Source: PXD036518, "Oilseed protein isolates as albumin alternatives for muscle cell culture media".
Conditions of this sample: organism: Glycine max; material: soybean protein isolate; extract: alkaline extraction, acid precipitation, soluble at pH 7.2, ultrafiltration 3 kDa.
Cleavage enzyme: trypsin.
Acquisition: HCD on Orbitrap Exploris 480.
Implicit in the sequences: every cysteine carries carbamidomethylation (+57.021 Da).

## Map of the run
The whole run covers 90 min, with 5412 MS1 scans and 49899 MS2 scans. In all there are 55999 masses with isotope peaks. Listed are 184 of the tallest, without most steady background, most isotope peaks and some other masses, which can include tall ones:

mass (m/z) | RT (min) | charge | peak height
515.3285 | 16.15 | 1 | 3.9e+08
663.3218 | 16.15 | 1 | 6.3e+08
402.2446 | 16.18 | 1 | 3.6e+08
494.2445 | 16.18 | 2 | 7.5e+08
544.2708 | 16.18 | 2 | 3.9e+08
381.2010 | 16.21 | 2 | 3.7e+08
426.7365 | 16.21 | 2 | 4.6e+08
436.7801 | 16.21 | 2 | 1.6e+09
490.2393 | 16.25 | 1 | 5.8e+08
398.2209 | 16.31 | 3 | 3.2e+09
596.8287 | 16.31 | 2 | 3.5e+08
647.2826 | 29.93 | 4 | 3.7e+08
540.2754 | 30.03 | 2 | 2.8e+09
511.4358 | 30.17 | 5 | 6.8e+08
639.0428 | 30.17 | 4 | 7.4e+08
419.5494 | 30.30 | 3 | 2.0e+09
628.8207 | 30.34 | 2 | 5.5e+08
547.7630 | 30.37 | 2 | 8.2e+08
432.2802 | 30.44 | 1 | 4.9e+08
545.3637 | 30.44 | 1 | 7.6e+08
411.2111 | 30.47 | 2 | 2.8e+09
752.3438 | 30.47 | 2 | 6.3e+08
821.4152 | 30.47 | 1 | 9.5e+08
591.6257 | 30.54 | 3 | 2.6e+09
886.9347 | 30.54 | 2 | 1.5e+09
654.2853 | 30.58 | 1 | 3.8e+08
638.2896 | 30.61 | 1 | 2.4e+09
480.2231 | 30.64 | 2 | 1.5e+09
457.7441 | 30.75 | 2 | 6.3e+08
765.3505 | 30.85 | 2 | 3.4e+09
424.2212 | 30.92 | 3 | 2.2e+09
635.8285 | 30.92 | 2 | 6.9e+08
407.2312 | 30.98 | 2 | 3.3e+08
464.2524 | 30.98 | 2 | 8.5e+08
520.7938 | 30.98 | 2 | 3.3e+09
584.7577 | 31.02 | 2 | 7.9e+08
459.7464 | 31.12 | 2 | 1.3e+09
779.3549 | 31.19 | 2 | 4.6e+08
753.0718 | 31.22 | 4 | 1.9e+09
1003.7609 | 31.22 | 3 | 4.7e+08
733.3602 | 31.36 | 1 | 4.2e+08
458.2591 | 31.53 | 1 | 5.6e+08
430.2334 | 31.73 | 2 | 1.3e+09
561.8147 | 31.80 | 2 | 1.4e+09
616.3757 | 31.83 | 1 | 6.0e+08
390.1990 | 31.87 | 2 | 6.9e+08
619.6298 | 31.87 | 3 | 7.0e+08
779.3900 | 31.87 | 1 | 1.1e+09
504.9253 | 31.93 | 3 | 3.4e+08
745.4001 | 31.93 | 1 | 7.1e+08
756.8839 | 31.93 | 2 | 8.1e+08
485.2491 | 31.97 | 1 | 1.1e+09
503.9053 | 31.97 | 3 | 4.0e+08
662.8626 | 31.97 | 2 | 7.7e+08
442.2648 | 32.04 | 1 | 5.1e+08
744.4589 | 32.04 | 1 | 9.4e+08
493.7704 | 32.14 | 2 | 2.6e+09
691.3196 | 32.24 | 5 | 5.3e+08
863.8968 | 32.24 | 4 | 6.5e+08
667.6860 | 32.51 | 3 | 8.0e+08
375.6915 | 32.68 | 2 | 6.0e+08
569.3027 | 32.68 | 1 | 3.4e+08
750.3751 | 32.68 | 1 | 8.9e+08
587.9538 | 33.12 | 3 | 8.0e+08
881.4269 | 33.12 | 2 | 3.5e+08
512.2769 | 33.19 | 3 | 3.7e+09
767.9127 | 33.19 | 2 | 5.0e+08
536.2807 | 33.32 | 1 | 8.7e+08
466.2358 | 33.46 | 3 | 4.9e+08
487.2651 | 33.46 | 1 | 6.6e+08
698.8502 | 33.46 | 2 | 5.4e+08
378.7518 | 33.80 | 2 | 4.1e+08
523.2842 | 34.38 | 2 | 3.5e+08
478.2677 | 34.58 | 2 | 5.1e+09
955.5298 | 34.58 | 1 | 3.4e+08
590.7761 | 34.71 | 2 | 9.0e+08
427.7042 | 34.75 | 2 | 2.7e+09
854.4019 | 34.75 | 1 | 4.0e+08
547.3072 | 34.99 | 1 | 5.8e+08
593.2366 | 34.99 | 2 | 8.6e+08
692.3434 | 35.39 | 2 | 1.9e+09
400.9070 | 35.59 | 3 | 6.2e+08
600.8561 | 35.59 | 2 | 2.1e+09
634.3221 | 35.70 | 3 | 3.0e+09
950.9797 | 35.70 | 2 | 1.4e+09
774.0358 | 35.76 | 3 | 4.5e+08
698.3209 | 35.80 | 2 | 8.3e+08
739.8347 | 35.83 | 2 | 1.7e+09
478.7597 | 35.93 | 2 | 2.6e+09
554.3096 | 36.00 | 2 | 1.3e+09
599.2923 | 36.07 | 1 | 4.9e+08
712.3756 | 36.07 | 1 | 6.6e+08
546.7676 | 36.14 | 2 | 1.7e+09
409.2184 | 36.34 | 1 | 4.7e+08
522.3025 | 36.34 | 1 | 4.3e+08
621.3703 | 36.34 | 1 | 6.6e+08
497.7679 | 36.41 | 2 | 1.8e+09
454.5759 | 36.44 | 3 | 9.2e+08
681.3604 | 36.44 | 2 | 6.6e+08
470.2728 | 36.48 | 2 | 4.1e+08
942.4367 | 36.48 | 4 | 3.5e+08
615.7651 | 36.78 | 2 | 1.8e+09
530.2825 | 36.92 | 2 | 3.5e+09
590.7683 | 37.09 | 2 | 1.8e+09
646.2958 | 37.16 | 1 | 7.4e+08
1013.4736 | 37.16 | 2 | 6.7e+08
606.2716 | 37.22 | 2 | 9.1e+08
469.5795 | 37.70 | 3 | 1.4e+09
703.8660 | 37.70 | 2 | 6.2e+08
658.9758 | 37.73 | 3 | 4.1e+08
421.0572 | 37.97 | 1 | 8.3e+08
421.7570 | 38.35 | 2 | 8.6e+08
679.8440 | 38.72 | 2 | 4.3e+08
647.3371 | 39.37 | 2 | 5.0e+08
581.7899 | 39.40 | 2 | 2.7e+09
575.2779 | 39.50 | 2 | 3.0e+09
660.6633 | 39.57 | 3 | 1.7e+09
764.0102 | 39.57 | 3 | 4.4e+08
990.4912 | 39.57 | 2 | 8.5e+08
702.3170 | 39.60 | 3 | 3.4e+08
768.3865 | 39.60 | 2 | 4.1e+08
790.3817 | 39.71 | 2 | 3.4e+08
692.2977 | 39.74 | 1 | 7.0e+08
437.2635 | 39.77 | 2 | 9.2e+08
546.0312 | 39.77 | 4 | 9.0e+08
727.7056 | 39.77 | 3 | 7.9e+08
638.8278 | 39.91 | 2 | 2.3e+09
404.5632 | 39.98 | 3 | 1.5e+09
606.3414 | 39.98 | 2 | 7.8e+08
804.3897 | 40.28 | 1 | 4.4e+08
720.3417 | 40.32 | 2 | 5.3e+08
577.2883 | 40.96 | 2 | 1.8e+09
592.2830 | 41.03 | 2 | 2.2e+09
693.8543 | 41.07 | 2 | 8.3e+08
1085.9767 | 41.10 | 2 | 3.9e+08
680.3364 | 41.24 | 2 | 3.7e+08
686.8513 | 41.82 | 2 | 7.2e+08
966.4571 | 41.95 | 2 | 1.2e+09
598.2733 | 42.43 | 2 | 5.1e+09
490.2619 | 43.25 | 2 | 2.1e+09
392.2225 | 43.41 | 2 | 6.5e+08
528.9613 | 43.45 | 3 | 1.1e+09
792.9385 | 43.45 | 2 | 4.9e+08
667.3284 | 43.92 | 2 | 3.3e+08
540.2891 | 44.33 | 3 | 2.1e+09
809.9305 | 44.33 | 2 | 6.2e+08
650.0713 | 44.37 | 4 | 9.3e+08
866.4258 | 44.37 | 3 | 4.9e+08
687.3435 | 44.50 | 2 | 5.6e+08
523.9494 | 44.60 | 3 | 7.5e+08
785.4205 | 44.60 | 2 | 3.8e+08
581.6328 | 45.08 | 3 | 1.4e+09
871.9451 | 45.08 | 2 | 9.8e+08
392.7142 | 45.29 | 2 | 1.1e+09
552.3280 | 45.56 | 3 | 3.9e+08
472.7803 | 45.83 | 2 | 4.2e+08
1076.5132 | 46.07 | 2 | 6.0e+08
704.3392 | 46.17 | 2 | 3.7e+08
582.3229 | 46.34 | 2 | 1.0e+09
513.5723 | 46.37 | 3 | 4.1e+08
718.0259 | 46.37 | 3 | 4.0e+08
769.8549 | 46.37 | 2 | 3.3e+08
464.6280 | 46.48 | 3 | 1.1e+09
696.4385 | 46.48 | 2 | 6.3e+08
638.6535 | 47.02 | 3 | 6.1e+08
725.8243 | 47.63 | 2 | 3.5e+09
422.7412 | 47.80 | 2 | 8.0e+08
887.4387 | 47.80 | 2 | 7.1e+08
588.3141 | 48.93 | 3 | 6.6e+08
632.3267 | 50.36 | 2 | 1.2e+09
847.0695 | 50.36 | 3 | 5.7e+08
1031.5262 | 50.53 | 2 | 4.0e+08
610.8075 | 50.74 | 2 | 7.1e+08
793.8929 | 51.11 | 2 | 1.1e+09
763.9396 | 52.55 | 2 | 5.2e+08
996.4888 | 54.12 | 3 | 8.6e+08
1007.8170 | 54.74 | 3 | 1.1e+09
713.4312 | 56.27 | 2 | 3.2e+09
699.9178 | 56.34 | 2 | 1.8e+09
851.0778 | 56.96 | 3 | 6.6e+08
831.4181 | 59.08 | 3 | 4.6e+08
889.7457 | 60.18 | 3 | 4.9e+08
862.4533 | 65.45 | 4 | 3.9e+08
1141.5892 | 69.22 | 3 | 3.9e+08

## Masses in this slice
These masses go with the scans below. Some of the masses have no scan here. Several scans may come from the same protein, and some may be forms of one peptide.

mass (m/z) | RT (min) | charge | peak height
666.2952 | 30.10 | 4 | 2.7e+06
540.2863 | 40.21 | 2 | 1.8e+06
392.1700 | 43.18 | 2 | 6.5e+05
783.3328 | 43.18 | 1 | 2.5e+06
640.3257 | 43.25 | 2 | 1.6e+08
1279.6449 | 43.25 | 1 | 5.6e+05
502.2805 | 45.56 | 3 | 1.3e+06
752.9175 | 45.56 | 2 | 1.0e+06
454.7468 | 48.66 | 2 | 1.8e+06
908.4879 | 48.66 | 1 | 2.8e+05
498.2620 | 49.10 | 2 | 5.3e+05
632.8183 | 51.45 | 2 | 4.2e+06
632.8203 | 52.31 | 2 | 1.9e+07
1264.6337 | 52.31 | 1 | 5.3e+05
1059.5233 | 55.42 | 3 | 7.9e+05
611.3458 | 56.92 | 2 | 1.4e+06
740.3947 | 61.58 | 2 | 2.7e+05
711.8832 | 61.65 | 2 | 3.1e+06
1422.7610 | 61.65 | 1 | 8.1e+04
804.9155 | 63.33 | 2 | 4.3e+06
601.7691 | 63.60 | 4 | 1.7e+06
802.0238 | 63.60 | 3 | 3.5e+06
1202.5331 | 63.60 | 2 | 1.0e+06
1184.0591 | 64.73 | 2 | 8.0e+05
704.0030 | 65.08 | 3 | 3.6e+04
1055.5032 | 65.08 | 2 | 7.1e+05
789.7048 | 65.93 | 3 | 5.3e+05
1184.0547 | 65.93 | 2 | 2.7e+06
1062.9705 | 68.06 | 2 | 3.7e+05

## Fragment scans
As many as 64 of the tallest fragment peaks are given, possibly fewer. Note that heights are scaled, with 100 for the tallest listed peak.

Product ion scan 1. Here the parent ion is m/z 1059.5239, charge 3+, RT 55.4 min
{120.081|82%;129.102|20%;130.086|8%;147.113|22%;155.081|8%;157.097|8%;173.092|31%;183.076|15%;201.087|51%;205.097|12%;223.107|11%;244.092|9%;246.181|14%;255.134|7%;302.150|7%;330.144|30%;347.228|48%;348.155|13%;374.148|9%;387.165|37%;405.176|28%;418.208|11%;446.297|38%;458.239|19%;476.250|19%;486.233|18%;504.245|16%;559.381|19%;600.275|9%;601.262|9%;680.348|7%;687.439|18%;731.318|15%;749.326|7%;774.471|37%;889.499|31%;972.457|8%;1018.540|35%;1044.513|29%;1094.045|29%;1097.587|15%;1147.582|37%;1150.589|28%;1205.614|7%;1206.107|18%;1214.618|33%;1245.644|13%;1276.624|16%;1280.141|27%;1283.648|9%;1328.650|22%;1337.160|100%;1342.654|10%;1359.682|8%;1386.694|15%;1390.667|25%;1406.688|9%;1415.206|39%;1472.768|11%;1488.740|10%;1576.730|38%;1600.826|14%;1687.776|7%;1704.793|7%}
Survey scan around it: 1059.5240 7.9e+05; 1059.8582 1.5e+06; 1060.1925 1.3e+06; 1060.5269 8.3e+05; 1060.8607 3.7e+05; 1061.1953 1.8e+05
Candidate: EAFGVNMQIVRNLQGENEEEDSGAIVTVK (prob. 99%)
Peak identities:
120.081 → Imm-F
129.102 → y1-18
130.086 → y1-17
147.113 → y1
157.097 → int(GV)
173.092 → a2
183.076 → b2-18
201.087 → b2
205.097 → int(FG)
244.092 → int(EN)
246.181 → y2
330.144 → b3-18
347.228 → y3
348.155 → b3
374.148 → int(NMQ)
387.165 → b4-18
405.176 → b4
418.208 → int(FGVN)
446.297 → y4
476.250 → a5
486.233 → b5-18
504.245 → b5
559.381 → y5
600.275 → b6-18
601.262 → b6-17
680.348 → b12(2+)
687.439 → y7
731.318 → b7-18
749.326 → b7
774.471 → y8
889.499 → y9
972.457 → b9-18
1018.540 → y10
1044.513 → y19(2+)
1094.045 → y20(2+)
1147.582 → y11
1150.589 → y21(2+)
1205.614 → y22-18(2+)
1206.107 → y22-17(2+)
1214.618 → y22(2+)
1245.644 → b11
1276.624 → y12
1280.141 → y23(2+)
1328.650 → y24-17(2+)
1337.160 → y24(2+)
1342.654 → b12-17
1359.682 → b12
1386.694 → y25(2+)
1390.667 → y13
1415.206 → y26(2+)
1472.768 → b13
1488.740 → y27(2+)
1576.730 → y15
1600.826 → b14
1687.776 → y16-17
1704.793 → y16

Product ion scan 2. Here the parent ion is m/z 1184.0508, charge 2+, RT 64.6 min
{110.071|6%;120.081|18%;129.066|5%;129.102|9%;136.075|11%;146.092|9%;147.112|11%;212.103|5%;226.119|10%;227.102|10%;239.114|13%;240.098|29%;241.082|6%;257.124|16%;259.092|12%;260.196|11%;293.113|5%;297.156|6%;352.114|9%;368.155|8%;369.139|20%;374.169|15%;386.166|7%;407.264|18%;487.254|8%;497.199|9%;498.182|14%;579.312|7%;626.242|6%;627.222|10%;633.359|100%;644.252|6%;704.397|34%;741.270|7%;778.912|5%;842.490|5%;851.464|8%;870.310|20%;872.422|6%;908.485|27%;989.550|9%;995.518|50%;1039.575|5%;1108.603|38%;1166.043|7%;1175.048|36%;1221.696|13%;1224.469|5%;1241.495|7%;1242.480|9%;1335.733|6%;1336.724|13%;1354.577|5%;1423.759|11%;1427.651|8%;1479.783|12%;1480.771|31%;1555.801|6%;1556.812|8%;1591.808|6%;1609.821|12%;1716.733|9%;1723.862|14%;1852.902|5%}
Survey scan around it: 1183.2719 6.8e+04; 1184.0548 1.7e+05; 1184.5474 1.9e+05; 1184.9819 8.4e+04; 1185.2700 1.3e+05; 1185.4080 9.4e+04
Candidate: QQEEENEGSN(deam)ILSGFAPEFLK (prob. 90%)
Peak identities:
120.081 → Imm-F
129.102 → y1-18
147.112 → y1
227.102 → int(PE)
239.114 → b2-18
240.098 → b2-17
241.082 → int(EE-18)
257.124 → b2
259.092 → int(EE)
260.196 → y2
368.155 → b3-18
369.139 → b3-17
374.169 → int(PEF)
386.166 → b3
407.264 → y3
487.254 → int(PEFL)
497.199 → b4-18
498.182 → b4-17
626.242 → b5-18
627.222 → b5-17
633.359 → y5
644.252 → b5
704.397 → y6
741.270 → b6-17
851.464 → y7
870.310 → b7-17
908.485 → y8
995.518 → y9
1108.603 → y10
1175.048 → precursor-18(2+)
1221.696 → y11
1241.495 → b11-18
1242.480 → b11-17
1336.724 → y12
1354.577 → b12-18
1423.759 → y13
1480.771 → y14
1591.808 → y15-18
1609.821 → y15
1716.733 → b16-18
1723.862 → y16
1852.902 → y17

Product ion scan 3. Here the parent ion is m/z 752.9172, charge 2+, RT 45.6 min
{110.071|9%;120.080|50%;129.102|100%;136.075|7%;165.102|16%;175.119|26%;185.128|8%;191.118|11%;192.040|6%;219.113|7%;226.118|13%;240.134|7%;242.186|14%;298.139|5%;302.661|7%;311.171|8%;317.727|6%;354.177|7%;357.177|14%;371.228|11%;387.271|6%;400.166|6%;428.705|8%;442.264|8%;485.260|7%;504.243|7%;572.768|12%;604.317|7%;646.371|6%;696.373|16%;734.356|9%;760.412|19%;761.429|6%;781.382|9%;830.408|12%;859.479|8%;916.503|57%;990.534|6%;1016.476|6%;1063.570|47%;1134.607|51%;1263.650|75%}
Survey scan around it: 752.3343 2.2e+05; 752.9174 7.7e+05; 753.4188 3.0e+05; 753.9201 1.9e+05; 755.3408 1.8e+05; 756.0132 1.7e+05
Candidate: LKEAFGVNMQIVR (prob. 99%)
Peak identities:
120.080 → Imm-F
175.119 → y1
191.118 → int(AF-28)
219.113 → int(AF)
242.186 → b2
371.228 → b3
387.271 → y3
442.264 → b4
646.371 → y5
696.373 → y12(2+)
760.412 → y6
916.503 → y8
1063.570 → y9
1134.607 → y10
1263.650 → y11

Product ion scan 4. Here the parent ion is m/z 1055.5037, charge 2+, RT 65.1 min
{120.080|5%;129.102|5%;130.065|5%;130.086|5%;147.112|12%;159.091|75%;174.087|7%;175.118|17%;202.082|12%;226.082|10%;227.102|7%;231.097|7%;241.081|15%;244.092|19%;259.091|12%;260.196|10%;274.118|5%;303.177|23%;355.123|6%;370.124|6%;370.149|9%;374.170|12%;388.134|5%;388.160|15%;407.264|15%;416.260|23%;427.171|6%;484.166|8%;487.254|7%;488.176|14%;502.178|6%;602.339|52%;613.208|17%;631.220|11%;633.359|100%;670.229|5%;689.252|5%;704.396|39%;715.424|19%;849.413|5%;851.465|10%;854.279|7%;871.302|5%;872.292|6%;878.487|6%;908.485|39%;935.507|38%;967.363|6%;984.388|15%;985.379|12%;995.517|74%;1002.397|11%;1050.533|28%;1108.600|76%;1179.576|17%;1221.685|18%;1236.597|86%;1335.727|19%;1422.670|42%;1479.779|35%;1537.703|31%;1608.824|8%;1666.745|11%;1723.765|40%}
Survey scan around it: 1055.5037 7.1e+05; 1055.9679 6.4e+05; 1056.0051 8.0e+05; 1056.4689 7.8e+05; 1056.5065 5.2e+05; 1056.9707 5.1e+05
Against scan 2, the neutral mass is about 257.09 Da lighter. Recurring here: that scan's y3, y5, y6, y7, y8, y9, y10 and y11.
Candidate: EEENEGSNILSGFAPEFLK (prob. 99%)
Peak identities:
120.080 → Imm-F
129.102 → y1-18
130.086 → y1-17
147.112 → y1
174.087 → int(SN-28)
202.082 → int(SN)
226.082 → int(EN-18)
227.102 → int(PE)
231.097 → a2
241.081 → b2-18
244.092 → int(EN)
259.091 → b2
260.196 → y2
370.124 → b3-18
374.170 → int(PEF)
388.134 → b3
407.264 → y3
484.166 → b4-18
487.254 → int(PEFL)
502.178 → b4
602.339 → y11-18(2+)
613.208 → b5-18
631.220 → b5
633.359 → y5
670.229 → b6-18
704.396 → y6
851.465 → y7
871.302 → b8-18
872.292 → b8-17
908.485 → y8
984.388 → b9-18
985.379 → b9-17
995.517 → y9
1002.397 → b9
1108.600 → y10
1221.685 → y11
1335.727 → y12
1479.779 → y14
1608.824 → y15

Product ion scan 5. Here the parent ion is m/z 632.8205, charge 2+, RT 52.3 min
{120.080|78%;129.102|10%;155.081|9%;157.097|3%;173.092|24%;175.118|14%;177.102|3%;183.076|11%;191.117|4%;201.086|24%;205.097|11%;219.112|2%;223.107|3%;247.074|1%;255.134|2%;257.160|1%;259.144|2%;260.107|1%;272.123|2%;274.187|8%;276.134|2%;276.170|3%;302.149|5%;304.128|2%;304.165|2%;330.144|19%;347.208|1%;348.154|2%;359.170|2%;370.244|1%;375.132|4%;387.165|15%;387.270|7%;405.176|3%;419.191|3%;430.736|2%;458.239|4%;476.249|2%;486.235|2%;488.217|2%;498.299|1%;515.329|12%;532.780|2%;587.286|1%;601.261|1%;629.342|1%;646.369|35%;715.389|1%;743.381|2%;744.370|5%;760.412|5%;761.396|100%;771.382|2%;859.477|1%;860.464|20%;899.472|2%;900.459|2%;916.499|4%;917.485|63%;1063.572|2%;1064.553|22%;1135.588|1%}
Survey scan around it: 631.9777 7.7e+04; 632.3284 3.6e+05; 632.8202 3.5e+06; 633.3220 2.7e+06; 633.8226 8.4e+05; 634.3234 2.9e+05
Against scan 3, the neutral mass is about 240.19 Da lighter. Shared peaks include scan 3's y1, y3 and y5.
Candidate: EAFGVN(deam)MQIVR (prob. 99%)
Peak identities:
120.080 → Imm-F
129.102 → int(GV-28)
157.097 → int(GV)
173.092 → a2
175.118 → y1
177.102 → int(FG-28)
183.076 → b2-18
191.117 → int(AF-28)
201.086 → b2
205.097 → int(FG)
219.112 → int(AF)
247.074 → int(N(deam)M)
257.160 → y2-17
260.107 → int(MQ)
272.123 → int(GVN(deam))
274.187 → y2
276.134 → int(AFG)
304.165 → int(FGV)
330.144 → b3-18
348.154 → b3
370.244 → y3-17
375.132 → int(N(deam)MQ)
387.165 → b4-18
387.270 → y3
405.176 → b4
419.191 → int(FGVN(deam))
430.736 → y7(2+)
486.235 → b5-18
488.217 → int(N(deam)MQI)
498.299 → y4-17
515.329 → y4
532.780 → y9(2+)
601.261 → b6-18
629.342 → y5-17
646.369 → y5
744.370 → y6-17
761.396 → y6
860.464 → y7
900.459 → y8-17
917.485 → y8
1064.553 → y9
1135.588 → y10

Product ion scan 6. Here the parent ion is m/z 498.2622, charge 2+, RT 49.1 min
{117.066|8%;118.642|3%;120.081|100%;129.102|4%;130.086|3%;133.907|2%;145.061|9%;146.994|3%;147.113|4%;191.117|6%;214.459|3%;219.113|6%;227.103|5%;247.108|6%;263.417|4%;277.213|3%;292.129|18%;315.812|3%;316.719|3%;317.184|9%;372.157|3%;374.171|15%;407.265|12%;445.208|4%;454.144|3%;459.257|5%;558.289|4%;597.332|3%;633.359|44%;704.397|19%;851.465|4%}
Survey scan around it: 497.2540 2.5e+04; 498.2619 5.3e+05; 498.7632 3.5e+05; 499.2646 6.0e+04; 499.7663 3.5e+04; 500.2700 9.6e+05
Against scan 4, this peptide measures about 1114.48 Da lighter. Shared peaks include that scan's y1, y3, y5, y6 and y7.
Candidate: SGFAPEFLK (prob. 99%)
Peak identities:
117.066 → a2
120.081 → Imm-F
129.102 → y1-18
130.086 → y1-17
145.061 → b2
147.113 → y1
191.117 → int(FA-28)
219.113 → int(FA)
227.103 → int(PE)
292.129 → b3
317.184 → y5(2+)
374.171 → int(PEF)
407.265 → y3
445.208 → int(FAPE)
633.359 → y5
704.397 → y6
851.465 → y7

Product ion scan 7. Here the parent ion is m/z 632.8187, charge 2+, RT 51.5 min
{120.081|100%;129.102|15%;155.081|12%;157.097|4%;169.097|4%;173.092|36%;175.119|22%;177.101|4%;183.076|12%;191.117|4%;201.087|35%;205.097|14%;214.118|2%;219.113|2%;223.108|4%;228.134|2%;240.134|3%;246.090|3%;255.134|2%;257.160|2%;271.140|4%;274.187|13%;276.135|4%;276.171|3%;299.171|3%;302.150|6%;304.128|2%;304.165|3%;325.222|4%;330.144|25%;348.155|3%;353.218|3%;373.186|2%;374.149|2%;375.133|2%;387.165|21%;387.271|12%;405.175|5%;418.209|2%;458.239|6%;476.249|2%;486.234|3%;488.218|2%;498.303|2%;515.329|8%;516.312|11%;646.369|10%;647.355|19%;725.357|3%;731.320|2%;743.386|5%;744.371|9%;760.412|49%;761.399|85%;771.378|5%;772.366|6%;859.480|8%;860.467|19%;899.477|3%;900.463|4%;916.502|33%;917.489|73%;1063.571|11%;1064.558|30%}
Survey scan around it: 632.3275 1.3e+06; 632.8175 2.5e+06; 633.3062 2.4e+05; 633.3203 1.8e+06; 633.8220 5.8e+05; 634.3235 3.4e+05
Same precursor as scan 5. A modification may sit on another residue here, which would move the fragments between the two sites. Recurring here: scan 5's b4, y1, y2, y3, y6, y7, y8 and y9.
Candidate: EAFGVNMQ(deam)IVR (prob. 80%) or EAFGVN(deam)MQIVR (prob. 15%)
Peak identities (top candidate):
120.081 → Imm-F
129.102 → int(GV-28)
157.097 → int(GV)
173.092 → a2
175.119 → y1
177.101 → int(FG-28)
183.076 → b2-18
191.117 → int(AF-28)
201.087 → b2
205.097 → int(FG)
214.118 → int(VN)
219.113 → int(AF)
246.090 → int(NM)
257.160 → y2-17
271.140 → int(GVN)
274.187 → y2
276.135 → int(AFG)
304.165 → int(FGV)
330.144 → b3-18
348.155 → b3
375.133 → int(NMQ(deam))
387.165 → b4-18
387.271 → y3
405.175 → b4
418.209 → int(FGVN)
486.234 → b5-18
488.218 → int(NMQ(deam)I)
498.303 → y4-18
516.312 → y4
647.355 → y5
731.320 → b7-18
744.371 → y6-17
761.399 → y6
860.467 → y7
900.463 → y8-17
917.489 → y8
1064.558 → y9

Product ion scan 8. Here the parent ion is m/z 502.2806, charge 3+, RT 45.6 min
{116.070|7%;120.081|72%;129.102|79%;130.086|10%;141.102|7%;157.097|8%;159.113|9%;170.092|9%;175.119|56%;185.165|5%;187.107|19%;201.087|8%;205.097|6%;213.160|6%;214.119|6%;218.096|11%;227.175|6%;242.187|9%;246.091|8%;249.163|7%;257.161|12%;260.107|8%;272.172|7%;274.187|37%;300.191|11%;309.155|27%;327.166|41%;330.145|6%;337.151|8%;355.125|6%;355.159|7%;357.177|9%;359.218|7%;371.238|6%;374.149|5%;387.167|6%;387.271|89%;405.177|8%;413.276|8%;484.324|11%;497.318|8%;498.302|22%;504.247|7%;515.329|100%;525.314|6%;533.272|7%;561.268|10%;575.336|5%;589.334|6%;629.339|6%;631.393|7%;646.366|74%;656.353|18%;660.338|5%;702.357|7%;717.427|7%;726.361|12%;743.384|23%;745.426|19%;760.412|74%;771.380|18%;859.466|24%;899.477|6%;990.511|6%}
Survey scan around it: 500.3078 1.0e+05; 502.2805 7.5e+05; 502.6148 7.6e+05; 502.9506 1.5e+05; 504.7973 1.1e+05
The same neutral mass as scan 3, at another charge and at about the same time. The peaks in common include scan 3's b2, y1, y3 and y6.
Candidate: LKEAFGVNMQIVR (prob. 98%)
Peak identities:
120.081 → Imm-F
129.102 → int(GV-28)
157.097 → int(GV)
175.119 → y1
185.165 → int(IV-28)
201.087 → int(EA)
205.097 → int(FG)
213.160 → int(IV)
214.119 → int(VN)
218.096 → int(NM-28)
242.187 → b2
246.091 → int(NM)
257.161 → y2-17
260.107 → int(MQ)
274.187 → y2
374.149 → int(NMQ)
387.271 → y3
405.177 → int(EAFG)
497.318 → y4-18
498.302 → y4-17
515.329 → y4
589.334 → b5
717.427 → a7
743.384 → y6-17
745.426 → b7
760.412 → y6
859.466 → b8
899.477 → y8-17
990.511 → b9

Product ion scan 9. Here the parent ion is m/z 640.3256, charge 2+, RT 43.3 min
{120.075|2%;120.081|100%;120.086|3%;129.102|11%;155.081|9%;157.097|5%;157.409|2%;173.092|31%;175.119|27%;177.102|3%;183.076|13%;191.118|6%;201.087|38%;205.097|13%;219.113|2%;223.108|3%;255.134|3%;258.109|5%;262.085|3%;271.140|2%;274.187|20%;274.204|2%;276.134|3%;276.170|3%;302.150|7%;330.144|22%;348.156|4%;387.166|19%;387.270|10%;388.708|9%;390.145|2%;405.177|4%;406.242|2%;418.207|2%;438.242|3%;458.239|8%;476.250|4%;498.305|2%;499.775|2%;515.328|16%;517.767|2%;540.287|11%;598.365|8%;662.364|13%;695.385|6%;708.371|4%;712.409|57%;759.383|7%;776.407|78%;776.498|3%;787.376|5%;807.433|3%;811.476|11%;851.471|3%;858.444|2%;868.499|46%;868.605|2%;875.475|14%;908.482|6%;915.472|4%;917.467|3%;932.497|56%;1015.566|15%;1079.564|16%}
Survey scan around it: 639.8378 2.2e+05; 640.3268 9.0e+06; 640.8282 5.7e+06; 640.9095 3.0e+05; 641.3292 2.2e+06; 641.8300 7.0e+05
Relative to scan 5, the neutral mass is about 15.01 Da heavier. The peaks in common include scan 5's b2, b3, b4, y1, y2, y3 and y4. Shifted by that mass, divided by the ion's charge: that scan's y6 to 776.407, y7 to 875.475, y7(2+) to 438.242, y8 to 932.497, y9 to 1079.564.
Candidate: EAFGVNM(ox)QIVR (prob. 99%)
Peak identities:
120.081 → Imm-F
129.102 → int(GV-28)
157.097 → int(GV)
173.092 → a2
175.119 → y1
177.102 → int(FG-28)
183.076 → b2-18
191.118 → int(AF-28)
201.087 → b2
205.097 → int(FG)
219.113 → int(AF)
262.085 → int(NM(ox))
271.140 → int(GVN)
274.187 → y2
276.134 → int(AFG)
330.144 → b3-18
348.156 → b3
387.166 → b4-18
387.270 → y3
388.708 → y6(2+)
390.145 → int(NM(ox)Q)
405.177 → b4
406.242 → y7-64(2+)
418.207 → int(FGVN)
438.242 → y7(2+)
458.239 → y8-17(2+)
498.305 → y4-17
515.328 → y4
540.287 → y9(2+)
598.365 → y5-64
662.364 → y5
712.409 → y6-64
759.383 → y6-17
776.407 → y6
811.476 → y7-64
858.444 → y7-17
868.499 → y8-64
875.475 → y7
915.472 → y8-17
932.497 → y8
1015.566 → y9-64
1079.564 → y9

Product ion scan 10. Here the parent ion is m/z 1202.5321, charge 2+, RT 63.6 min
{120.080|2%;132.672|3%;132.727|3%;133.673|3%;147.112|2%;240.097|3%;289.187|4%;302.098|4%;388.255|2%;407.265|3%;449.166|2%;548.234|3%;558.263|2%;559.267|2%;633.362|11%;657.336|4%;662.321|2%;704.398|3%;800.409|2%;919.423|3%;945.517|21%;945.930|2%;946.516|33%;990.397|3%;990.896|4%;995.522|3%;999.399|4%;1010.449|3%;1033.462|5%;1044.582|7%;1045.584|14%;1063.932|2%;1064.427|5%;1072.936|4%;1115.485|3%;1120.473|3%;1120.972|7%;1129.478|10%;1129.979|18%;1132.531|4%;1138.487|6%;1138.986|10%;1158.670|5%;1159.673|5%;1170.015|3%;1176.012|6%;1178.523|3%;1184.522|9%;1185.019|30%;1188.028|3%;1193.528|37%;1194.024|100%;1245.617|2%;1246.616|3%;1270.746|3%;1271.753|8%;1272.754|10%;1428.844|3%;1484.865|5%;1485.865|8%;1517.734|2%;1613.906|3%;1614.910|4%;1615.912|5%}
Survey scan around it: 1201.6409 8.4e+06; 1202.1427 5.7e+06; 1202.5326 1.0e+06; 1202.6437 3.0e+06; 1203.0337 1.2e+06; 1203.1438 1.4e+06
Candidate: QQEEENEGSNILSGFAPEFLK plus a calcium ion in place of two protons (+37.947 Da), site not determined (prob. 40%) or none of these (prob. 60%)
Peak identities:
120.080 → Imm-F
147.112 → y1
240.097 → b2-17
407.265 → y3
633.362 → y5
704.398 → y6
995.522 → y9
1129.979 → y20-17(2+)
1193.528 → precursor-18(2+)
1194.024 → precursor-17(2+)

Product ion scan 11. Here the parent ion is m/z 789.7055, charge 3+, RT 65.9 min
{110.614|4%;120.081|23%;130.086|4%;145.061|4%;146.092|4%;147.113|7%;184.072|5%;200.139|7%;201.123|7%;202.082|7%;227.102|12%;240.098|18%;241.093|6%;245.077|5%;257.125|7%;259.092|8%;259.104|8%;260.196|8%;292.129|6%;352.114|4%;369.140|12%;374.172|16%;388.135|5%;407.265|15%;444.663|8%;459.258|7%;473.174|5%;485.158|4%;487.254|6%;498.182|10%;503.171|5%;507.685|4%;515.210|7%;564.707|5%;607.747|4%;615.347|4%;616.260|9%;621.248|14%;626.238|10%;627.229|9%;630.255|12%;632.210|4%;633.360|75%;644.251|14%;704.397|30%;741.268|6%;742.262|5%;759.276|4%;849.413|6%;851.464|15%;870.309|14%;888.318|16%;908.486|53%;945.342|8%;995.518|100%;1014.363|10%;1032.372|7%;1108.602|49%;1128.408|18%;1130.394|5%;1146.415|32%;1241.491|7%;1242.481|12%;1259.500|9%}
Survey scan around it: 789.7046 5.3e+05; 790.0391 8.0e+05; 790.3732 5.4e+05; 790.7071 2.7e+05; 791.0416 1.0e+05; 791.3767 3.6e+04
Same neutral mass as scan 2, in a different charge state. A modification may sit on another residue here, which would move the fragments between the two sites. Shared peaks include that scan's y2, y3, y5, y6, y7, y8, y9 and y10.
Candidate: QQEEEN(deam)EGSNILSGFAPEFLK (prob. 98%)
Peak identities:
120.081 → Imm-F
130.086 → y1-17
145.061 → int(GS)
147.113 → y1
184.072 → int(SN-18)
201.123 → int(LS)
202.082 → int(SN)
227.102 → int(PE)
240.098 → b2-17
241.093 → int(GSN-18)
245.077 → int(EN(deam))
257.125 → b2
259.092 → int(EE)
259.104 → int(GSN)
260.196 → y2
292.129 → int(SGF)
369.140 → b3-17
374.172 → int(PEF)
388.135 → int(EEE)
407.265 → y3
487.254 → int(PEFL)
498.182 → b4-17
515.210 → b4
615.347 → y5-18
616.260 → a5
626.238 → b5-18
627.229 → b5-17
633.360 → y5
644.251 → b5
704.397 → y6
741.268 → b6-18
759.276 → b6
851.464 → y7
870.309 → b7-18
888.318 → b7
908.486 → y8
945.342 → b8
995.518 → y9
1014.363 → b9-18
1032.372 → b9
1108.602 → y10
1128.408 → b10-18
1146.415 → b10
1241.491 → b11-18
1242.481 → b11-17
1259.500 → b11

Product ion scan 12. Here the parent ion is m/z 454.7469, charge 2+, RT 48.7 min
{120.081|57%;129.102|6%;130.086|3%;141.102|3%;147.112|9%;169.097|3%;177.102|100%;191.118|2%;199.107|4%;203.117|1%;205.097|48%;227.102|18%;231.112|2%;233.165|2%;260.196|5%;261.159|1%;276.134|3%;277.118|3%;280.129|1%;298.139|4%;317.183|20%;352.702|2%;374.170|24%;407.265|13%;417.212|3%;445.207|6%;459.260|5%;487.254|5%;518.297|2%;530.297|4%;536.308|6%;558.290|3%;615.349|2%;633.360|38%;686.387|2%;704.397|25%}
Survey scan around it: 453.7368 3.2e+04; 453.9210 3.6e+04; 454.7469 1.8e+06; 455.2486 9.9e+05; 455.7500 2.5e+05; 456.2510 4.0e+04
Relative to scan 6, this peptide measures about 87.03 Da lighter. Recurring here: that scan's y1, y3, y5, y5(2+) and y6. Moved by the same mass: scan 6's b3 to 205.097 (b2 here).
Candidate: GFAPEFLK (prob. 99%)
Peak identities:
120.081 → Imm-F
129.102 → y1-18
130.086 → y1-17
141.102 → int(AP-28)
147.112 → y1
169.097 → int(AP)
177.102 → a2
199.107 → int(PE-28)
205.097 → b2
227.102 → int(PE)
233.165 → int(FL-28)
260.196 → y2
261.159 → int(FL)
276.134 → b3
277.118 → int(EF)
280.129 → int(APE-18)
298.139 → int(APE)
317.183 → y5(2+)
352.702 → y6(2+)
374.170 → int(PEF)
407.265 → y3
445.207 → int(FAPE)
487.254 → int(PEFL)
518.297 → y4-18
536.308 → y4
615.349 → y5-18
633.360 → y5
686.387 → y6-18
704.397 → y6

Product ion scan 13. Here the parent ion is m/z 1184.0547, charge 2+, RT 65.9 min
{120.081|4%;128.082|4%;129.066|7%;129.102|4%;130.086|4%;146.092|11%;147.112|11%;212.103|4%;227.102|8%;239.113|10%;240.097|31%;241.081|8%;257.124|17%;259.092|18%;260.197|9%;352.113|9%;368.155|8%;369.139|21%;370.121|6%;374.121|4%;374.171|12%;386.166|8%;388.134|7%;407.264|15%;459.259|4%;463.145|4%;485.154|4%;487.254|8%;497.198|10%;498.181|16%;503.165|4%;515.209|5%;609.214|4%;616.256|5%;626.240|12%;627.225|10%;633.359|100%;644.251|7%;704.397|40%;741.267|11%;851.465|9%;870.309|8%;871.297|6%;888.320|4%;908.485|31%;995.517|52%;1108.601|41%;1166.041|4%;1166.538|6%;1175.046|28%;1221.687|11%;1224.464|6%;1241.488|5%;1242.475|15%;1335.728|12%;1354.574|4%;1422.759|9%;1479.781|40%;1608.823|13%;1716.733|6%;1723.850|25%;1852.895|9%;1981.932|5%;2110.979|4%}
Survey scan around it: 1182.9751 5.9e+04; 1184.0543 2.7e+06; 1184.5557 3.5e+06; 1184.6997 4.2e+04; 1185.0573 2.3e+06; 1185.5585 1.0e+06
The same neutral mass as scan 11, in a different charge state and at about the same time. Recurring here: scan 11's y2, y3, y5, y6, y7, y8, y9 and y10.
Candidate: QQEEEN(deam)EGSNILSGFAPEFLK (prob. 99%)
Peak identities:
120.081 → Imm-F
129.102 → y1-18
130.086 → y1-17
147.112 → y1
227.102 → int(PE)
239.113 → b2-18
240.097 → b2-17
241.081 → int(EE-18)
257.124 → b2
259.092 → int(EE)
260.197 → y2
368.155 → b3-18
369.139 → b3-17
370.121 → int(EEE-18)
374.121 → int(EEN(deam))
374.171 → int(PEF)
386.166 → b3
388.134 → int(EEE)
407.264 → y3
487.254 → int(PEFL)
497.198 → b4-18
498.181 → b4-17
503.165 → int(EEEN(deam))
515.209 → b4
616.256 → a5
626.240 → b5-18
627.225 → b5-17
633.359 → y5
644.251 → b5
704.397 → y6
741.267 → b6-18
851.465 → y7
870.309 → b7-18
871.297 → b7-17
888.320 → b7
908.485 → y8
995.517 → y9
1108.601 → y10
1175.046 → precursor-18(2+)
1221.687 → y11
1241.488 → b11-18
1242.475 → b11-17
1335.728 → y12
1354.574 → b12-18
1422.759 → y13
1479.781 → y14
1608.823 → y15
1716.733 → b16-18
1723.850 → y16
1852.895 → y17
1981.932 → y18
2110.979 → y19

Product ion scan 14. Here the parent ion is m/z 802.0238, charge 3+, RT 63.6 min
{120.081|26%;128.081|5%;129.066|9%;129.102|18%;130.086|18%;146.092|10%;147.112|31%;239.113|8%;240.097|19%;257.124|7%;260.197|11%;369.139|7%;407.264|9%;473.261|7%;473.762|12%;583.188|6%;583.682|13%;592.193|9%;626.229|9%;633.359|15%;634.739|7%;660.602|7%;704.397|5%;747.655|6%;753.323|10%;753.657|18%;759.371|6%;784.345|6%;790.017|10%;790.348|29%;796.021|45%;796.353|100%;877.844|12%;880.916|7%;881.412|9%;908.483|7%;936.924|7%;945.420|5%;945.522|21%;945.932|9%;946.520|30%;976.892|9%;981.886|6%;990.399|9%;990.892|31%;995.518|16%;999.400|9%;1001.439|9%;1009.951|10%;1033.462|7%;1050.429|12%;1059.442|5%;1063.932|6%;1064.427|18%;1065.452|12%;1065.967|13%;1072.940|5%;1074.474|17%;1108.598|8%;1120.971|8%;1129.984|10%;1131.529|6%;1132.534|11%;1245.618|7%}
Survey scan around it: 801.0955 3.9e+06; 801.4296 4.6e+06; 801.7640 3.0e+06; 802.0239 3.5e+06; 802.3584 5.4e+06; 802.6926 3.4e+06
Compared with scan 13, the neutral mass is about 36.95 Da heavier. Recurring here: scan 13's y1, y2, y3, y5, y6, y8, y9 and y10.
Candidate: QQEEENEGSNILSGFAPEFLK and a calcium ion in place of two protons (+37.947 Da), position not fixed by the fragments (prob. 90%)
Peak identities:
120.081 → Imm-F
129.102 → y1-18
130.086 → y1-17
147.112 → y1
239.113 → b2-18
240.097 → b2-17
257.124 → b2
260.197 → y2
369.139 → b3-17
407.264 → y3
633.359 → y5
704.397 → y6
796.021 → precursor-18(3+)
796.353 → precursor-17(3+)
880.916 → y16(2+)
881.412 → y16(2+)+i
908.483 → y8
936.924 → y17-17(2+)
995.518 → y9
1001.439 → y18-17(2+)
1009.951 → y18(2+)
1065.967 → y19-17(2+)
1074.474 → y19(2+)
1108.598 → y10
1129.984 → y20-17(2+)

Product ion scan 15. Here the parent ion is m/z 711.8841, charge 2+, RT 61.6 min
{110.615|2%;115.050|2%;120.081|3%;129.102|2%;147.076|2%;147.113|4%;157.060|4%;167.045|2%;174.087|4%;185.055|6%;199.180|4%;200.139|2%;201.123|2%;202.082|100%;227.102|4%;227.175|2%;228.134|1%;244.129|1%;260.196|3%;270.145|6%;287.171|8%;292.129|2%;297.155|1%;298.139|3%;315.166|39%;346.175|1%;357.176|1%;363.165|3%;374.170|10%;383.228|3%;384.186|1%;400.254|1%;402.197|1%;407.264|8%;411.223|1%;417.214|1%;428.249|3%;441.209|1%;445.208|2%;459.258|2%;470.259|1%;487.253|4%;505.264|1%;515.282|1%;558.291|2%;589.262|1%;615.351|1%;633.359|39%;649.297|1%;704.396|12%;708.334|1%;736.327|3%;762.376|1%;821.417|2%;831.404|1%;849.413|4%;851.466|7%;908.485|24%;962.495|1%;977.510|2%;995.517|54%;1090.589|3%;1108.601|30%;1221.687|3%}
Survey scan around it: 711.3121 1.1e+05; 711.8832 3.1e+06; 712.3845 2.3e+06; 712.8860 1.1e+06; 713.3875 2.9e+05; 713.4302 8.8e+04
Against scan 6, this peptide measures about 427.24 Da heavier. Shared peaks include scan 6's y1, y3, y5, y6 and y7.
Candidate: SNILSGFAPEFLK (prob. 99%)
Peak identities:
120.081 → Imm-F
129.102 → y1-18
147.113 → y1
174.087 → a2
185.055 → b2-17
199.180 → int(IL-28)
200.139 → int(NI-28)
201.123 → int(LS)
202.082 → b2
227.102 → int(PE)
227.175 → int(IL)
228.134 → int(NI)
260.196 → y2
287.171 → a3
292.129 → int(SGF)
297.155 → b3-18
298.139 → b3-17
315.166 → b3
363.165 → int(SGFA)
374.170 → int(PEF)
400.254 → a4
407.264 → y3
411.223 → b4-17
428.249 → b4
445.208 → int(FAPE)
487.253 → int(PEFL)
515.282 → b5
615.351 → y5-18
633.359 → y5
704.396 → y6
851.466 → y7
908.485 → y8
977.510 → y9-18
995.517 → y9
1090.589 → y10-18
1108.601 → y10
1221.687 → y11

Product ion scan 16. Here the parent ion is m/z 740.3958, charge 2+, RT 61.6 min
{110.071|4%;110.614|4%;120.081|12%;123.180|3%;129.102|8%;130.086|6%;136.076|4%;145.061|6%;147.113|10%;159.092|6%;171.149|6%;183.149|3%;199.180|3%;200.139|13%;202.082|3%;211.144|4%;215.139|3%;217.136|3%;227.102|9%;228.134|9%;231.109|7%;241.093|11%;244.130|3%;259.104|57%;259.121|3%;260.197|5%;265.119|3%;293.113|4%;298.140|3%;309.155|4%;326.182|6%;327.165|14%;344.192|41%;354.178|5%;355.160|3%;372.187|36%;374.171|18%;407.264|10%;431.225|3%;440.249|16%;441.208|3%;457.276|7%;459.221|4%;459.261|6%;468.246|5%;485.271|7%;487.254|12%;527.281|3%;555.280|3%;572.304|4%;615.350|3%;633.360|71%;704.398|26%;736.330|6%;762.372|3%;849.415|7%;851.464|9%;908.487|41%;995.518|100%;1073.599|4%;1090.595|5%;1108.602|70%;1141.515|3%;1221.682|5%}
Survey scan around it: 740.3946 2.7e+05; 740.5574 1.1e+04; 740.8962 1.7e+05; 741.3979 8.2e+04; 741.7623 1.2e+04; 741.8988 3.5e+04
Against scan 15, this peptide measures about 57.02 Da heavier. Shared peaks include scan 15's y3, y5, y6, y7, y8, y9, y10 and y11. Moved by the same mass: that scan's b2 to 259.104 (b3 here), b3 to 372.187 (b4 here), b4 to 485.271 (b5 here), b5 to 572.304 (b6 here).
Candidate: GSNILSGFAPEFLK (prob. 99%)
Peak identities:
120.081 → Imm-F
129.102 → y1-18
130.086 → y1-17
145.061 → b2
147.113 → y1
200.139 → int(NI-28)
202.082 → int(SN)
227.102 → int(PE)
228.134 → int(NI)
231.109 → a3
241.093 → b3-18
259.104 → b3
260.197 → y2
298.140 → int(APE)
344.192 → a4
354.178 → b4-18
355.160 → b4-17
372.187 → b4
374.171 → int(PEF)
407.264 → y3
457.276 → a5
468.246 → b5-17
485.271 → b5
487.254 → int(PEFL)
555.280 → b6-17
572.304 → b6
615.350 → y5-18
633.360 → y5
704.398 → y6
851.464 → y7
908.487 → y8
995.518 → y9
1090.595 → y10-18
1108.602 → y10
1221.682 → y11

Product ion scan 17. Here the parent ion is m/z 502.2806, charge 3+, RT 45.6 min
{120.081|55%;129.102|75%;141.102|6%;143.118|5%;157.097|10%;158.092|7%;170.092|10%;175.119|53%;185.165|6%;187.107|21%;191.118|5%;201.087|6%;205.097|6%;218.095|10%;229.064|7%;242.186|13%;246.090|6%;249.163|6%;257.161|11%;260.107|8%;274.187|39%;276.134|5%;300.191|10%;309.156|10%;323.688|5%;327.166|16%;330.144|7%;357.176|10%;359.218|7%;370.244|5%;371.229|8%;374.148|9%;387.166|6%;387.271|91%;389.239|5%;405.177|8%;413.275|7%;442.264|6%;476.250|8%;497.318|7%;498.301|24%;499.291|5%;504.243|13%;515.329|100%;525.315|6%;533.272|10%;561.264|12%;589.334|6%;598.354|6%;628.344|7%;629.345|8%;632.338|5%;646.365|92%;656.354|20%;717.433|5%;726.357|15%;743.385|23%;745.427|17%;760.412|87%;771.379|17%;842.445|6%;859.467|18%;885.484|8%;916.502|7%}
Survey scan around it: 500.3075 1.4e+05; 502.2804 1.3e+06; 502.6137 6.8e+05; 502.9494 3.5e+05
Same precursor as scan 8 and at about the same time. Recurring here: scan 8's b5, b7, b8, y1, y2, y3, y4 and y6.
Candidate: LKEAFGVNMQIVR (prob. 98%)
Peak identities:
120.081 → Imm-F
129.102 → int(GV-28)
157.097 → int(GV)
158.092 → y1-17
175.119 → y1
201.087 → int(EA)
205.097 → int(FG)
218.095 → int(NM-28)
242.186 → b2
246.090 → int(NM)
257.161 → y2-17
260.107 → int(MQ)
274.187 → y2
276.134 → int(AFG)
323.688 → y5(2+)
370.244 → y3-17
371.229 → b3
374.148 → int(NMQ)
387.271 → y3
405.177 → int(EAFG)
442.264 → b4
476.250 → int(KEAF)
497.318 → y4-18
498.301 → y4-17
515.329 → y4
589.334 → b5
628.344 → b6-18
629.345 → y5-17
717.433 → a7
743.385 → y6-17
745.427 → b7
760.412 → y6
842.445 → b8-17
859.467 → b8
916.502 → y8

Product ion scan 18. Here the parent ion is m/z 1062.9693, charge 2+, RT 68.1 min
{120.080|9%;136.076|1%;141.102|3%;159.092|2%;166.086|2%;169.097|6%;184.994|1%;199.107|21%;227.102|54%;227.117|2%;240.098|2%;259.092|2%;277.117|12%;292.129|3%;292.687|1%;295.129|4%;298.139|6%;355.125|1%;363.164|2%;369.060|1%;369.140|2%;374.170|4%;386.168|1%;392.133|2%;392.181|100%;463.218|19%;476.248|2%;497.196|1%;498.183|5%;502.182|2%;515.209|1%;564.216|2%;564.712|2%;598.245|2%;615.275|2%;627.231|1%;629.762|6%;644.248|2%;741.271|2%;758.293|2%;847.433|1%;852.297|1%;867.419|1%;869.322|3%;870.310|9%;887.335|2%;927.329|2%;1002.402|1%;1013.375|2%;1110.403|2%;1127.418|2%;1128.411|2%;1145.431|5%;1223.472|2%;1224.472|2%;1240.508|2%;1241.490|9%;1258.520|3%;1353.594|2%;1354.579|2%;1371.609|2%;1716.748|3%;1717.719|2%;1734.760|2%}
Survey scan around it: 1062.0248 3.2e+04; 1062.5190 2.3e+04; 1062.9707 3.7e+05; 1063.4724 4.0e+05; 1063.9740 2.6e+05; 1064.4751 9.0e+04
Against scan 13, this peptide measures about 242.17 Da lighter. Recurring here: scan 13's b3, b4 and b5.
Candidate: QQEEENEGSNILSGFAPEF (prob. 99%)
Peak identities:
120.080 → Imm-F
141.102 → int(AP-28)
166.086 → y1
169.097 → int(AP)
199.107 → int(PE-28)
227.102 → int(PE)
240.098 → b2-17
259.092 → int(EE)
277.117 → y2-18
292.129 → int(SGF)
295.129 → y2
298.139 → int(APE)
363.164 → int(SGFA)
369.140 → b3-17
374.170 → y3-18
386.168 → b3
392.181 → y3
463.218 → y4
497.196 → b4-18
498.183 → b4-17
515.209 → b4
627.231 → b5-17
644.248 → b5
741.271 → b6-17
758.293 → b6
867.419 → y8
869.322 → b7-18
870.310 → b7-17
887.335 → b7
927.329 → b8-17
1013.375 → b9-18
1127.418 → b10-18
1128.411 → b10-17
1145.431 → b10
1240.508 → b11-18
1241.490 → b11-17
1258.520 → b11
1353.594 → b12-18
1354.579 → b12-17
1371.609 → b12
1716.748 → b16-17

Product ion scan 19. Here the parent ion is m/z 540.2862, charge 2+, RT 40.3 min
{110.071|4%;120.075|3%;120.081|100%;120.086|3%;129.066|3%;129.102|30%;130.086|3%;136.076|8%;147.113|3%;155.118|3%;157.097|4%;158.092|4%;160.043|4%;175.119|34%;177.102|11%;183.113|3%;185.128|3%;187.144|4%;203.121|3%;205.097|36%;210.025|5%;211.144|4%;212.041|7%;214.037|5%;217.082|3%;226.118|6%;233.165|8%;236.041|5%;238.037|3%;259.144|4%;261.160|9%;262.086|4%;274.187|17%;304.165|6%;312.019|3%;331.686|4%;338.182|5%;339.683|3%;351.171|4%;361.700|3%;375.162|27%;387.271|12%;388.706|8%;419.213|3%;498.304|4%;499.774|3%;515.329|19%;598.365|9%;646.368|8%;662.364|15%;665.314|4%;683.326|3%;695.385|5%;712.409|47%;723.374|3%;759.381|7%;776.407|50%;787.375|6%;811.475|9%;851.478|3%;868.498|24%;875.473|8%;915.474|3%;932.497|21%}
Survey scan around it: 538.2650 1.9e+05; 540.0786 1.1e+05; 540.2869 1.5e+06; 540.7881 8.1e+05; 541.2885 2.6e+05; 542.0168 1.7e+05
Against scan 9, the neutral mass is about 200.08 Da lighter. Shared peaks include that scan's y2, y3, y4, y5, y6, y6(2+), y7 and y8. Shifted by that mass: scan 9's b4 to 205.097 (b2 here).
Candidate: FGVNM(ox)QIVR (prob. 99%)
Peak identities:
120.081 → Imm-F
129.102 → int(GV-28)
157.097 → int(GV)
158.092 → y1-17
175.119 → y1
177.102 → a2
205.097 → b2
262.086 → int(NM(ox))
274.187 → y2
304.165 → b3
331.686 → y5(2+)
387.271 → y3
388.706 → y6(2+)
498.304 → y4-17
515.329 → y4
598.365 → y5-64
662.364 → y5
712.409 → y6-64
759.381 → y6-17
776.407 → y6
811.475 → y7-64
868.498 → y8-64
875.473 → y7
915.474 → y8-17
932.497 → y8

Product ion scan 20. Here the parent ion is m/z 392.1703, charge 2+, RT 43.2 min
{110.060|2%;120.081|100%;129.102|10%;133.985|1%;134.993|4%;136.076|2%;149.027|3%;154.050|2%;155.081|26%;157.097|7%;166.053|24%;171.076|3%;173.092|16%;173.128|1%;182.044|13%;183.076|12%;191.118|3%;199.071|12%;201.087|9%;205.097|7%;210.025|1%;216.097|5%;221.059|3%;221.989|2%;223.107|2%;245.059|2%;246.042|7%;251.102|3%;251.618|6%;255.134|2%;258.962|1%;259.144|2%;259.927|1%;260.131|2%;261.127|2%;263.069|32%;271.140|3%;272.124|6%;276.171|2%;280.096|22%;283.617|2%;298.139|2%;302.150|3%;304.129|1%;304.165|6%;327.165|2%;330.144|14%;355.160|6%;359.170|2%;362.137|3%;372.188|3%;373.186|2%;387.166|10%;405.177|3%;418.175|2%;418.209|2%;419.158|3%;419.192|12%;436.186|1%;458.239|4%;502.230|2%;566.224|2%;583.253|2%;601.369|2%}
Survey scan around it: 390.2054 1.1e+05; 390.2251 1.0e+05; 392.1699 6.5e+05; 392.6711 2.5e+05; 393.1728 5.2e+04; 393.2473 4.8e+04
Compared with scan 9, this peptide measures about 496.31 Da lighter. Recurring here: scan 9's b2 and b4. Shifted by that mass: scan 9's y5 to 166.053 (y1 here), y6 to 280.096 (y2 here), y8 to 436.186 (y4 here), y9 to 583.253 (y5 here).
Candidate: EAFGVNM(ox) (prob. 99%)
Peak identities:
120.081 → Imm-F
129.102 → int(GV-28)
157.097 → int(GV)
166.053 → y1
173.092 → a2
183.076 → b2-18
201.087 → b2
205.097 → int(FG)
216.097 → y2-64
263.069 → y2-17
271.140 → int(GVN)
280.096 → y2
304.165 → int(FGV)
330.144 → b3-18
362.137 → y3-17
372.188 → y4-64
387.166 → b4-18
405.177 → b4
418.175 → y4-18
418.209 → int(FGVN)
419.158 → y4-17
436.186 → y4
566.224 → y5-17
583.253 → y5

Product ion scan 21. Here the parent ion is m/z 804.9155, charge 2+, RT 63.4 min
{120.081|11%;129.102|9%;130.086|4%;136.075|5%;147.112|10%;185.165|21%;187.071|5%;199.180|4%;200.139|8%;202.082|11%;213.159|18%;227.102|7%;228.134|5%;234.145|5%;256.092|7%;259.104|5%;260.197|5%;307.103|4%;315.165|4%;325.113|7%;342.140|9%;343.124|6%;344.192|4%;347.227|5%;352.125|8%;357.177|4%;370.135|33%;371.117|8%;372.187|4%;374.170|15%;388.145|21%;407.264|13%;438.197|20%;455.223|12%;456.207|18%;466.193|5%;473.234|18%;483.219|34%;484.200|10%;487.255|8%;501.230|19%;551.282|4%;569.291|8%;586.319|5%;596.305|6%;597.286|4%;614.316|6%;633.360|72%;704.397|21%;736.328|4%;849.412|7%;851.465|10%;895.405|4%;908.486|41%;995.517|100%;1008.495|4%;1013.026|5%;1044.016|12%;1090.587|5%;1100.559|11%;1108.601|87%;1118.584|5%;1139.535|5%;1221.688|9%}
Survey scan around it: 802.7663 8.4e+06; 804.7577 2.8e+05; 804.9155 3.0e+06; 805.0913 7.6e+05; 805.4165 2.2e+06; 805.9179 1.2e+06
Relative to scan 16, this peptide measures about 129.04 Da heavier. Shared peaks include scan 16's y3, y5, y6, y7, y8, y9, y10 and y11. Moved by the same mass: scan 16's b3 to 388.145 (b4 here), b4 to 501.230 (b5 here), b5 to 614.316 (b6 here).
Candidate: EGSNILSGFAPEFLK (prob. 99%)
Peak identities:
120.081 → Imm-F
129.102 → y1-18
130.086 → y1-17
147.112 → y1
187.071 → b2
200.139 → int(NI-28)
202.082 → int(SN)
227.102 → int(PE)
228.134 → int(NI)
256.092 → b3-18
259.104 → int(GSN)
260.197 → y2
315.165 → int(SNI)
370.135 → b4-18
371.117 → b4-17
372.187 → int(GSNI)
374.170 → int(PEF)
388.145 → b4
407.264 → y3
473.234 → a5
483.219 → b5-18
484.200 → b5-17
487.255 → int(PEFL)
501.230 → b5
586.319 → a6
596.305 → b6-18
597.286 → b6-17
614.316 → b6
633.360 → y5
704.397 → y6
851.465 → y7
908.486 → y8
995.517 → y9
1090.587 → y10-18
1108.601 → y10
1221.688 → y11

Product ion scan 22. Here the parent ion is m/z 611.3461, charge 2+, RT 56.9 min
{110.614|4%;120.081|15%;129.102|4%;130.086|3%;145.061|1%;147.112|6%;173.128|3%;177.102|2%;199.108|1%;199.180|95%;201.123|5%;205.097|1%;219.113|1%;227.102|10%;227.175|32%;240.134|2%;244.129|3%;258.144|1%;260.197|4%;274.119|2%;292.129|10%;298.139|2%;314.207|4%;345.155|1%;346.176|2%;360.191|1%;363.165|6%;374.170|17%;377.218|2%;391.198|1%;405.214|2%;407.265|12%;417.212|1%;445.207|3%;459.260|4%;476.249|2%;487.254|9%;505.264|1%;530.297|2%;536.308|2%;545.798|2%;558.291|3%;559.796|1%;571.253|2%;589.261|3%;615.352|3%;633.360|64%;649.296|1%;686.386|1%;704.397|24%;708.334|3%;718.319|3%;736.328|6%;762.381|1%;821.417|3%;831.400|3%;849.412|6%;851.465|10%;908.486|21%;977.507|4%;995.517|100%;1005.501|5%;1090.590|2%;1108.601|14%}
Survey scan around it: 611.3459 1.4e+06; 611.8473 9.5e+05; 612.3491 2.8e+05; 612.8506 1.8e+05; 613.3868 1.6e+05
Compared with scan 15, the neutral mass is about 201.08 Da lighter. Recurring here: that scan's y2, y3, y5, y6, y7, y8, y9 and y10. Shifted by that mass: that scan's b4 to 227.175 (b2 here), b5 to 314.207 (b3 here).
Candidate: ILSGFAPEFLK (prob. 99%)
Peak identities:
120.081 → Imm-F
129.102 → y1-18
130.086 → y1-17
145.061 → int(SG)
147.112 → y1
173.128 → int(LS-28)
177.102 → int(GF-28)
199.108 → int(PE-28)
199.180 → a2
201.123 → int(LS)
205.097 → int(GF)
219.113 → int(FA)
227.102 → int(PE)
227.175 → b2
240.134 → int(LSG-18)
258.144 → int(LSG)
260.197 → y2
274.119 → int(SGF-18)
292.129 → int(SGF)
298.139 → int(APE)
314.207 → b3
363.165 → int(SGFA)
374.170 → int(PEF)
405.214 → int(LSGF)
407.265 → y3
445.207 → int(FAPE)
487.254 → int(PEFL)
536.308 → y4
545.798 → y10-18(2+)
615.352 → y5-18
633.360 → y5
686.386 → b7
704.397 → y6
851.465 → y7
908.486 → y8
977.507 → y9-18
995.517 → y9
1090.590 → y10-18
1108.601 → y10

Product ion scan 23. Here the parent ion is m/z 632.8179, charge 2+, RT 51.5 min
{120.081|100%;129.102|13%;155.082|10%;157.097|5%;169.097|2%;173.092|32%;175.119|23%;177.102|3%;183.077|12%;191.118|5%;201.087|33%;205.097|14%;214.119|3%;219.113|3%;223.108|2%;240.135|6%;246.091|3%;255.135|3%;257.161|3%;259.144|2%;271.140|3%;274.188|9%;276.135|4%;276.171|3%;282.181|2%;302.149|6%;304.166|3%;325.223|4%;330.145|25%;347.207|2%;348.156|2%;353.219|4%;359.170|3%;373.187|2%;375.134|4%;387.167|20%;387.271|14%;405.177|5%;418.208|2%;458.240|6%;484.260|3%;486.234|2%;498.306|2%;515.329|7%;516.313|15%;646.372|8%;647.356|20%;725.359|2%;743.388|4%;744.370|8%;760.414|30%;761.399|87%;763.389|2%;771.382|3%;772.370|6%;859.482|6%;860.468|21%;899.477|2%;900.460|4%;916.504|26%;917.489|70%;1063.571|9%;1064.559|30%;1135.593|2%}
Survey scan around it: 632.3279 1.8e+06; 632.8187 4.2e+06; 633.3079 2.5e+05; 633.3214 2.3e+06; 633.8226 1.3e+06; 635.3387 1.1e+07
Same precursor as scan 5. A modification may sit on another residue here, which would move the fragments between the two sites. Recurring here: that scan's y1, y2, y3, y6, y7, y8, y9 and y10.
Candidate: EAFGVNMQ(deam)IVR (prob. 55%) or EAFGVN(deam)MQIVR (prob. 40%)
Peak identities (top candidate):
120.081 → Imm-F
129.102 → int(GV-28)
157.097 → int(GV)
173.092 → a2
175.119 → y1
177.102 → int(FG-28)
183.077 → b2-18
191.118 → int(AF-28)
201.087 → b2
205.097 → int(FG)
214.119 → int(VN)
219.113 → int(AF)
246.091 → int(NM)
257.161 → y2-17
271.140 → int(GVN)
274.188 → y2
276.135 → int(AFG)
304.166 → int(FGV)
330.145 → b3-18
348.156 → b3
375.134 → int(NMQ(deam))
387.167 → b4-18
387.271 → y3
405.177 → b4
418.208 → int(FGVN)
486.234 → b5-18
498.306 → y4-18
516.313 → y4
647.356 → y5
744.370 → y6-17
761.399 → y6
860.468 → y7
900.460 → y8-17
917.489 → y8
1064.559 → y9
1135.593 → y10

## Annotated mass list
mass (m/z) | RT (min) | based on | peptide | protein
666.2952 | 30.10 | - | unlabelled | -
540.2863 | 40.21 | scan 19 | FGVNM(ox)QIVR | GY2
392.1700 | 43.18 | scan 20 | EAFGVNM(ox) | GY2
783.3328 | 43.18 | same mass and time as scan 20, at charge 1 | EAFGVNM(ox) | GY2
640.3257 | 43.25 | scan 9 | EAFGVNM(ox)QIVR | GY2
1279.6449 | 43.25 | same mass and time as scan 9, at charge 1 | EAFGVNM(ox)QIVR | GY2
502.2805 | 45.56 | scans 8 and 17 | LKEAFGVNMQIVR | GY2
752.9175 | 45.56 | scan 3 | LKEAFGVNMQIVR | GY2
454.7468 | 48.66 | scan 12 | GFAPEFLK | GY2
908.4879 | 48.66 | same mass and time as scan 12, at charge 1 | GFAPEFLK | GY2
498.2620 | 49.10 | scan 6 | SGFAPEFLK | GY2
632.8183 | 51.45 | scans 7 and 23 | EAFGVNMQ(deam)IVR (site uncertain) | GY2
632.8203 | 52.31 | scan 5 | EAFGVN(deam)MQIVR | GY2
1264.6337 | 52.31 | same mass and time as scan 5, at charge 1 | EAFGVN(deam)MQIVR | GY2
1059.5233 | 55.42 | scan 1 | EAFGVNMQIVRNLQGENEEEDSGAIVTVK | GY2
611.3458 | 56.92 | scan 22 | ILSGFAPEFLK | GY2
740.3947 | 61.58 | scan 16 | GSNILSGFAPEFLK | GY2
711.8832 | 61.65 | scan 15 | SNILSGFAPEFLK | GY2
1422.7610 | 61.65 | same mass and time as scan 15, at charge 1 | SNILSGFAPEFLK | GY2
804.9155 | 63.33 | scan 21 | EGSNILSGFAPEFLK | GY2
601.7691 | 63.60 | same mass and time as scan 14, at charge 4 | QQEEENEGSNILSGFAPEFLK, carrying a calcium ion in place of two protons (+37.947 Da) at an undetermined site | GY2
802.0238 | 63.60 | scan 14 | QQEEENEGSNILSGFAPEFLK, carrying a calcium ion in place of two protons (+37.947 Da) at an undetermined site | GY2
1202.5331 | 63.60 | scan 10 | QQEEENEGSNILSGFAPEFLK and a calcium ion in place of two protons (+37.947 Da), position not fixed by the fragments (only a guess) | GY2, if the peptide is right
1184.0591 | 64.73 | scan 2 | QQEEENEGSN(deam)ILSGFAPEFLK | GY2
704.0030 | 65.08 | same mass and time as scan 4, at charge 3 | EEENEGSNILSGFAPEFLK | GY2
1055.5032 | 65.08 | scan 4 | EEENEGSNILSGFAPEFLK | GY2
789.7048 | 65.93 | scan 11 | QQEEEN(deam)EGSNILSGFAPEFLK | GY2
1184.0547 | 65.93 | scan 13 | QQEEEN(deam)EGSNILSGFAPEFLK | GY2
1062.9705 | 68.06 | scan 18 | QQEEENEGSNILSGFAPEF | GY2

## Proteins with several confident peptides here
- Scans 1, 2, 3, 4, 5, 6, 7, 8, 9, 11, 12, 13, 14, 15, 16, 17, 18, 19, 20, 21, 22 and 23: 14 peptides of Glycinin G2 (GY2, P04405). These scans cover residues 207-256 of its 485 residues. Scan 10 may belong here too.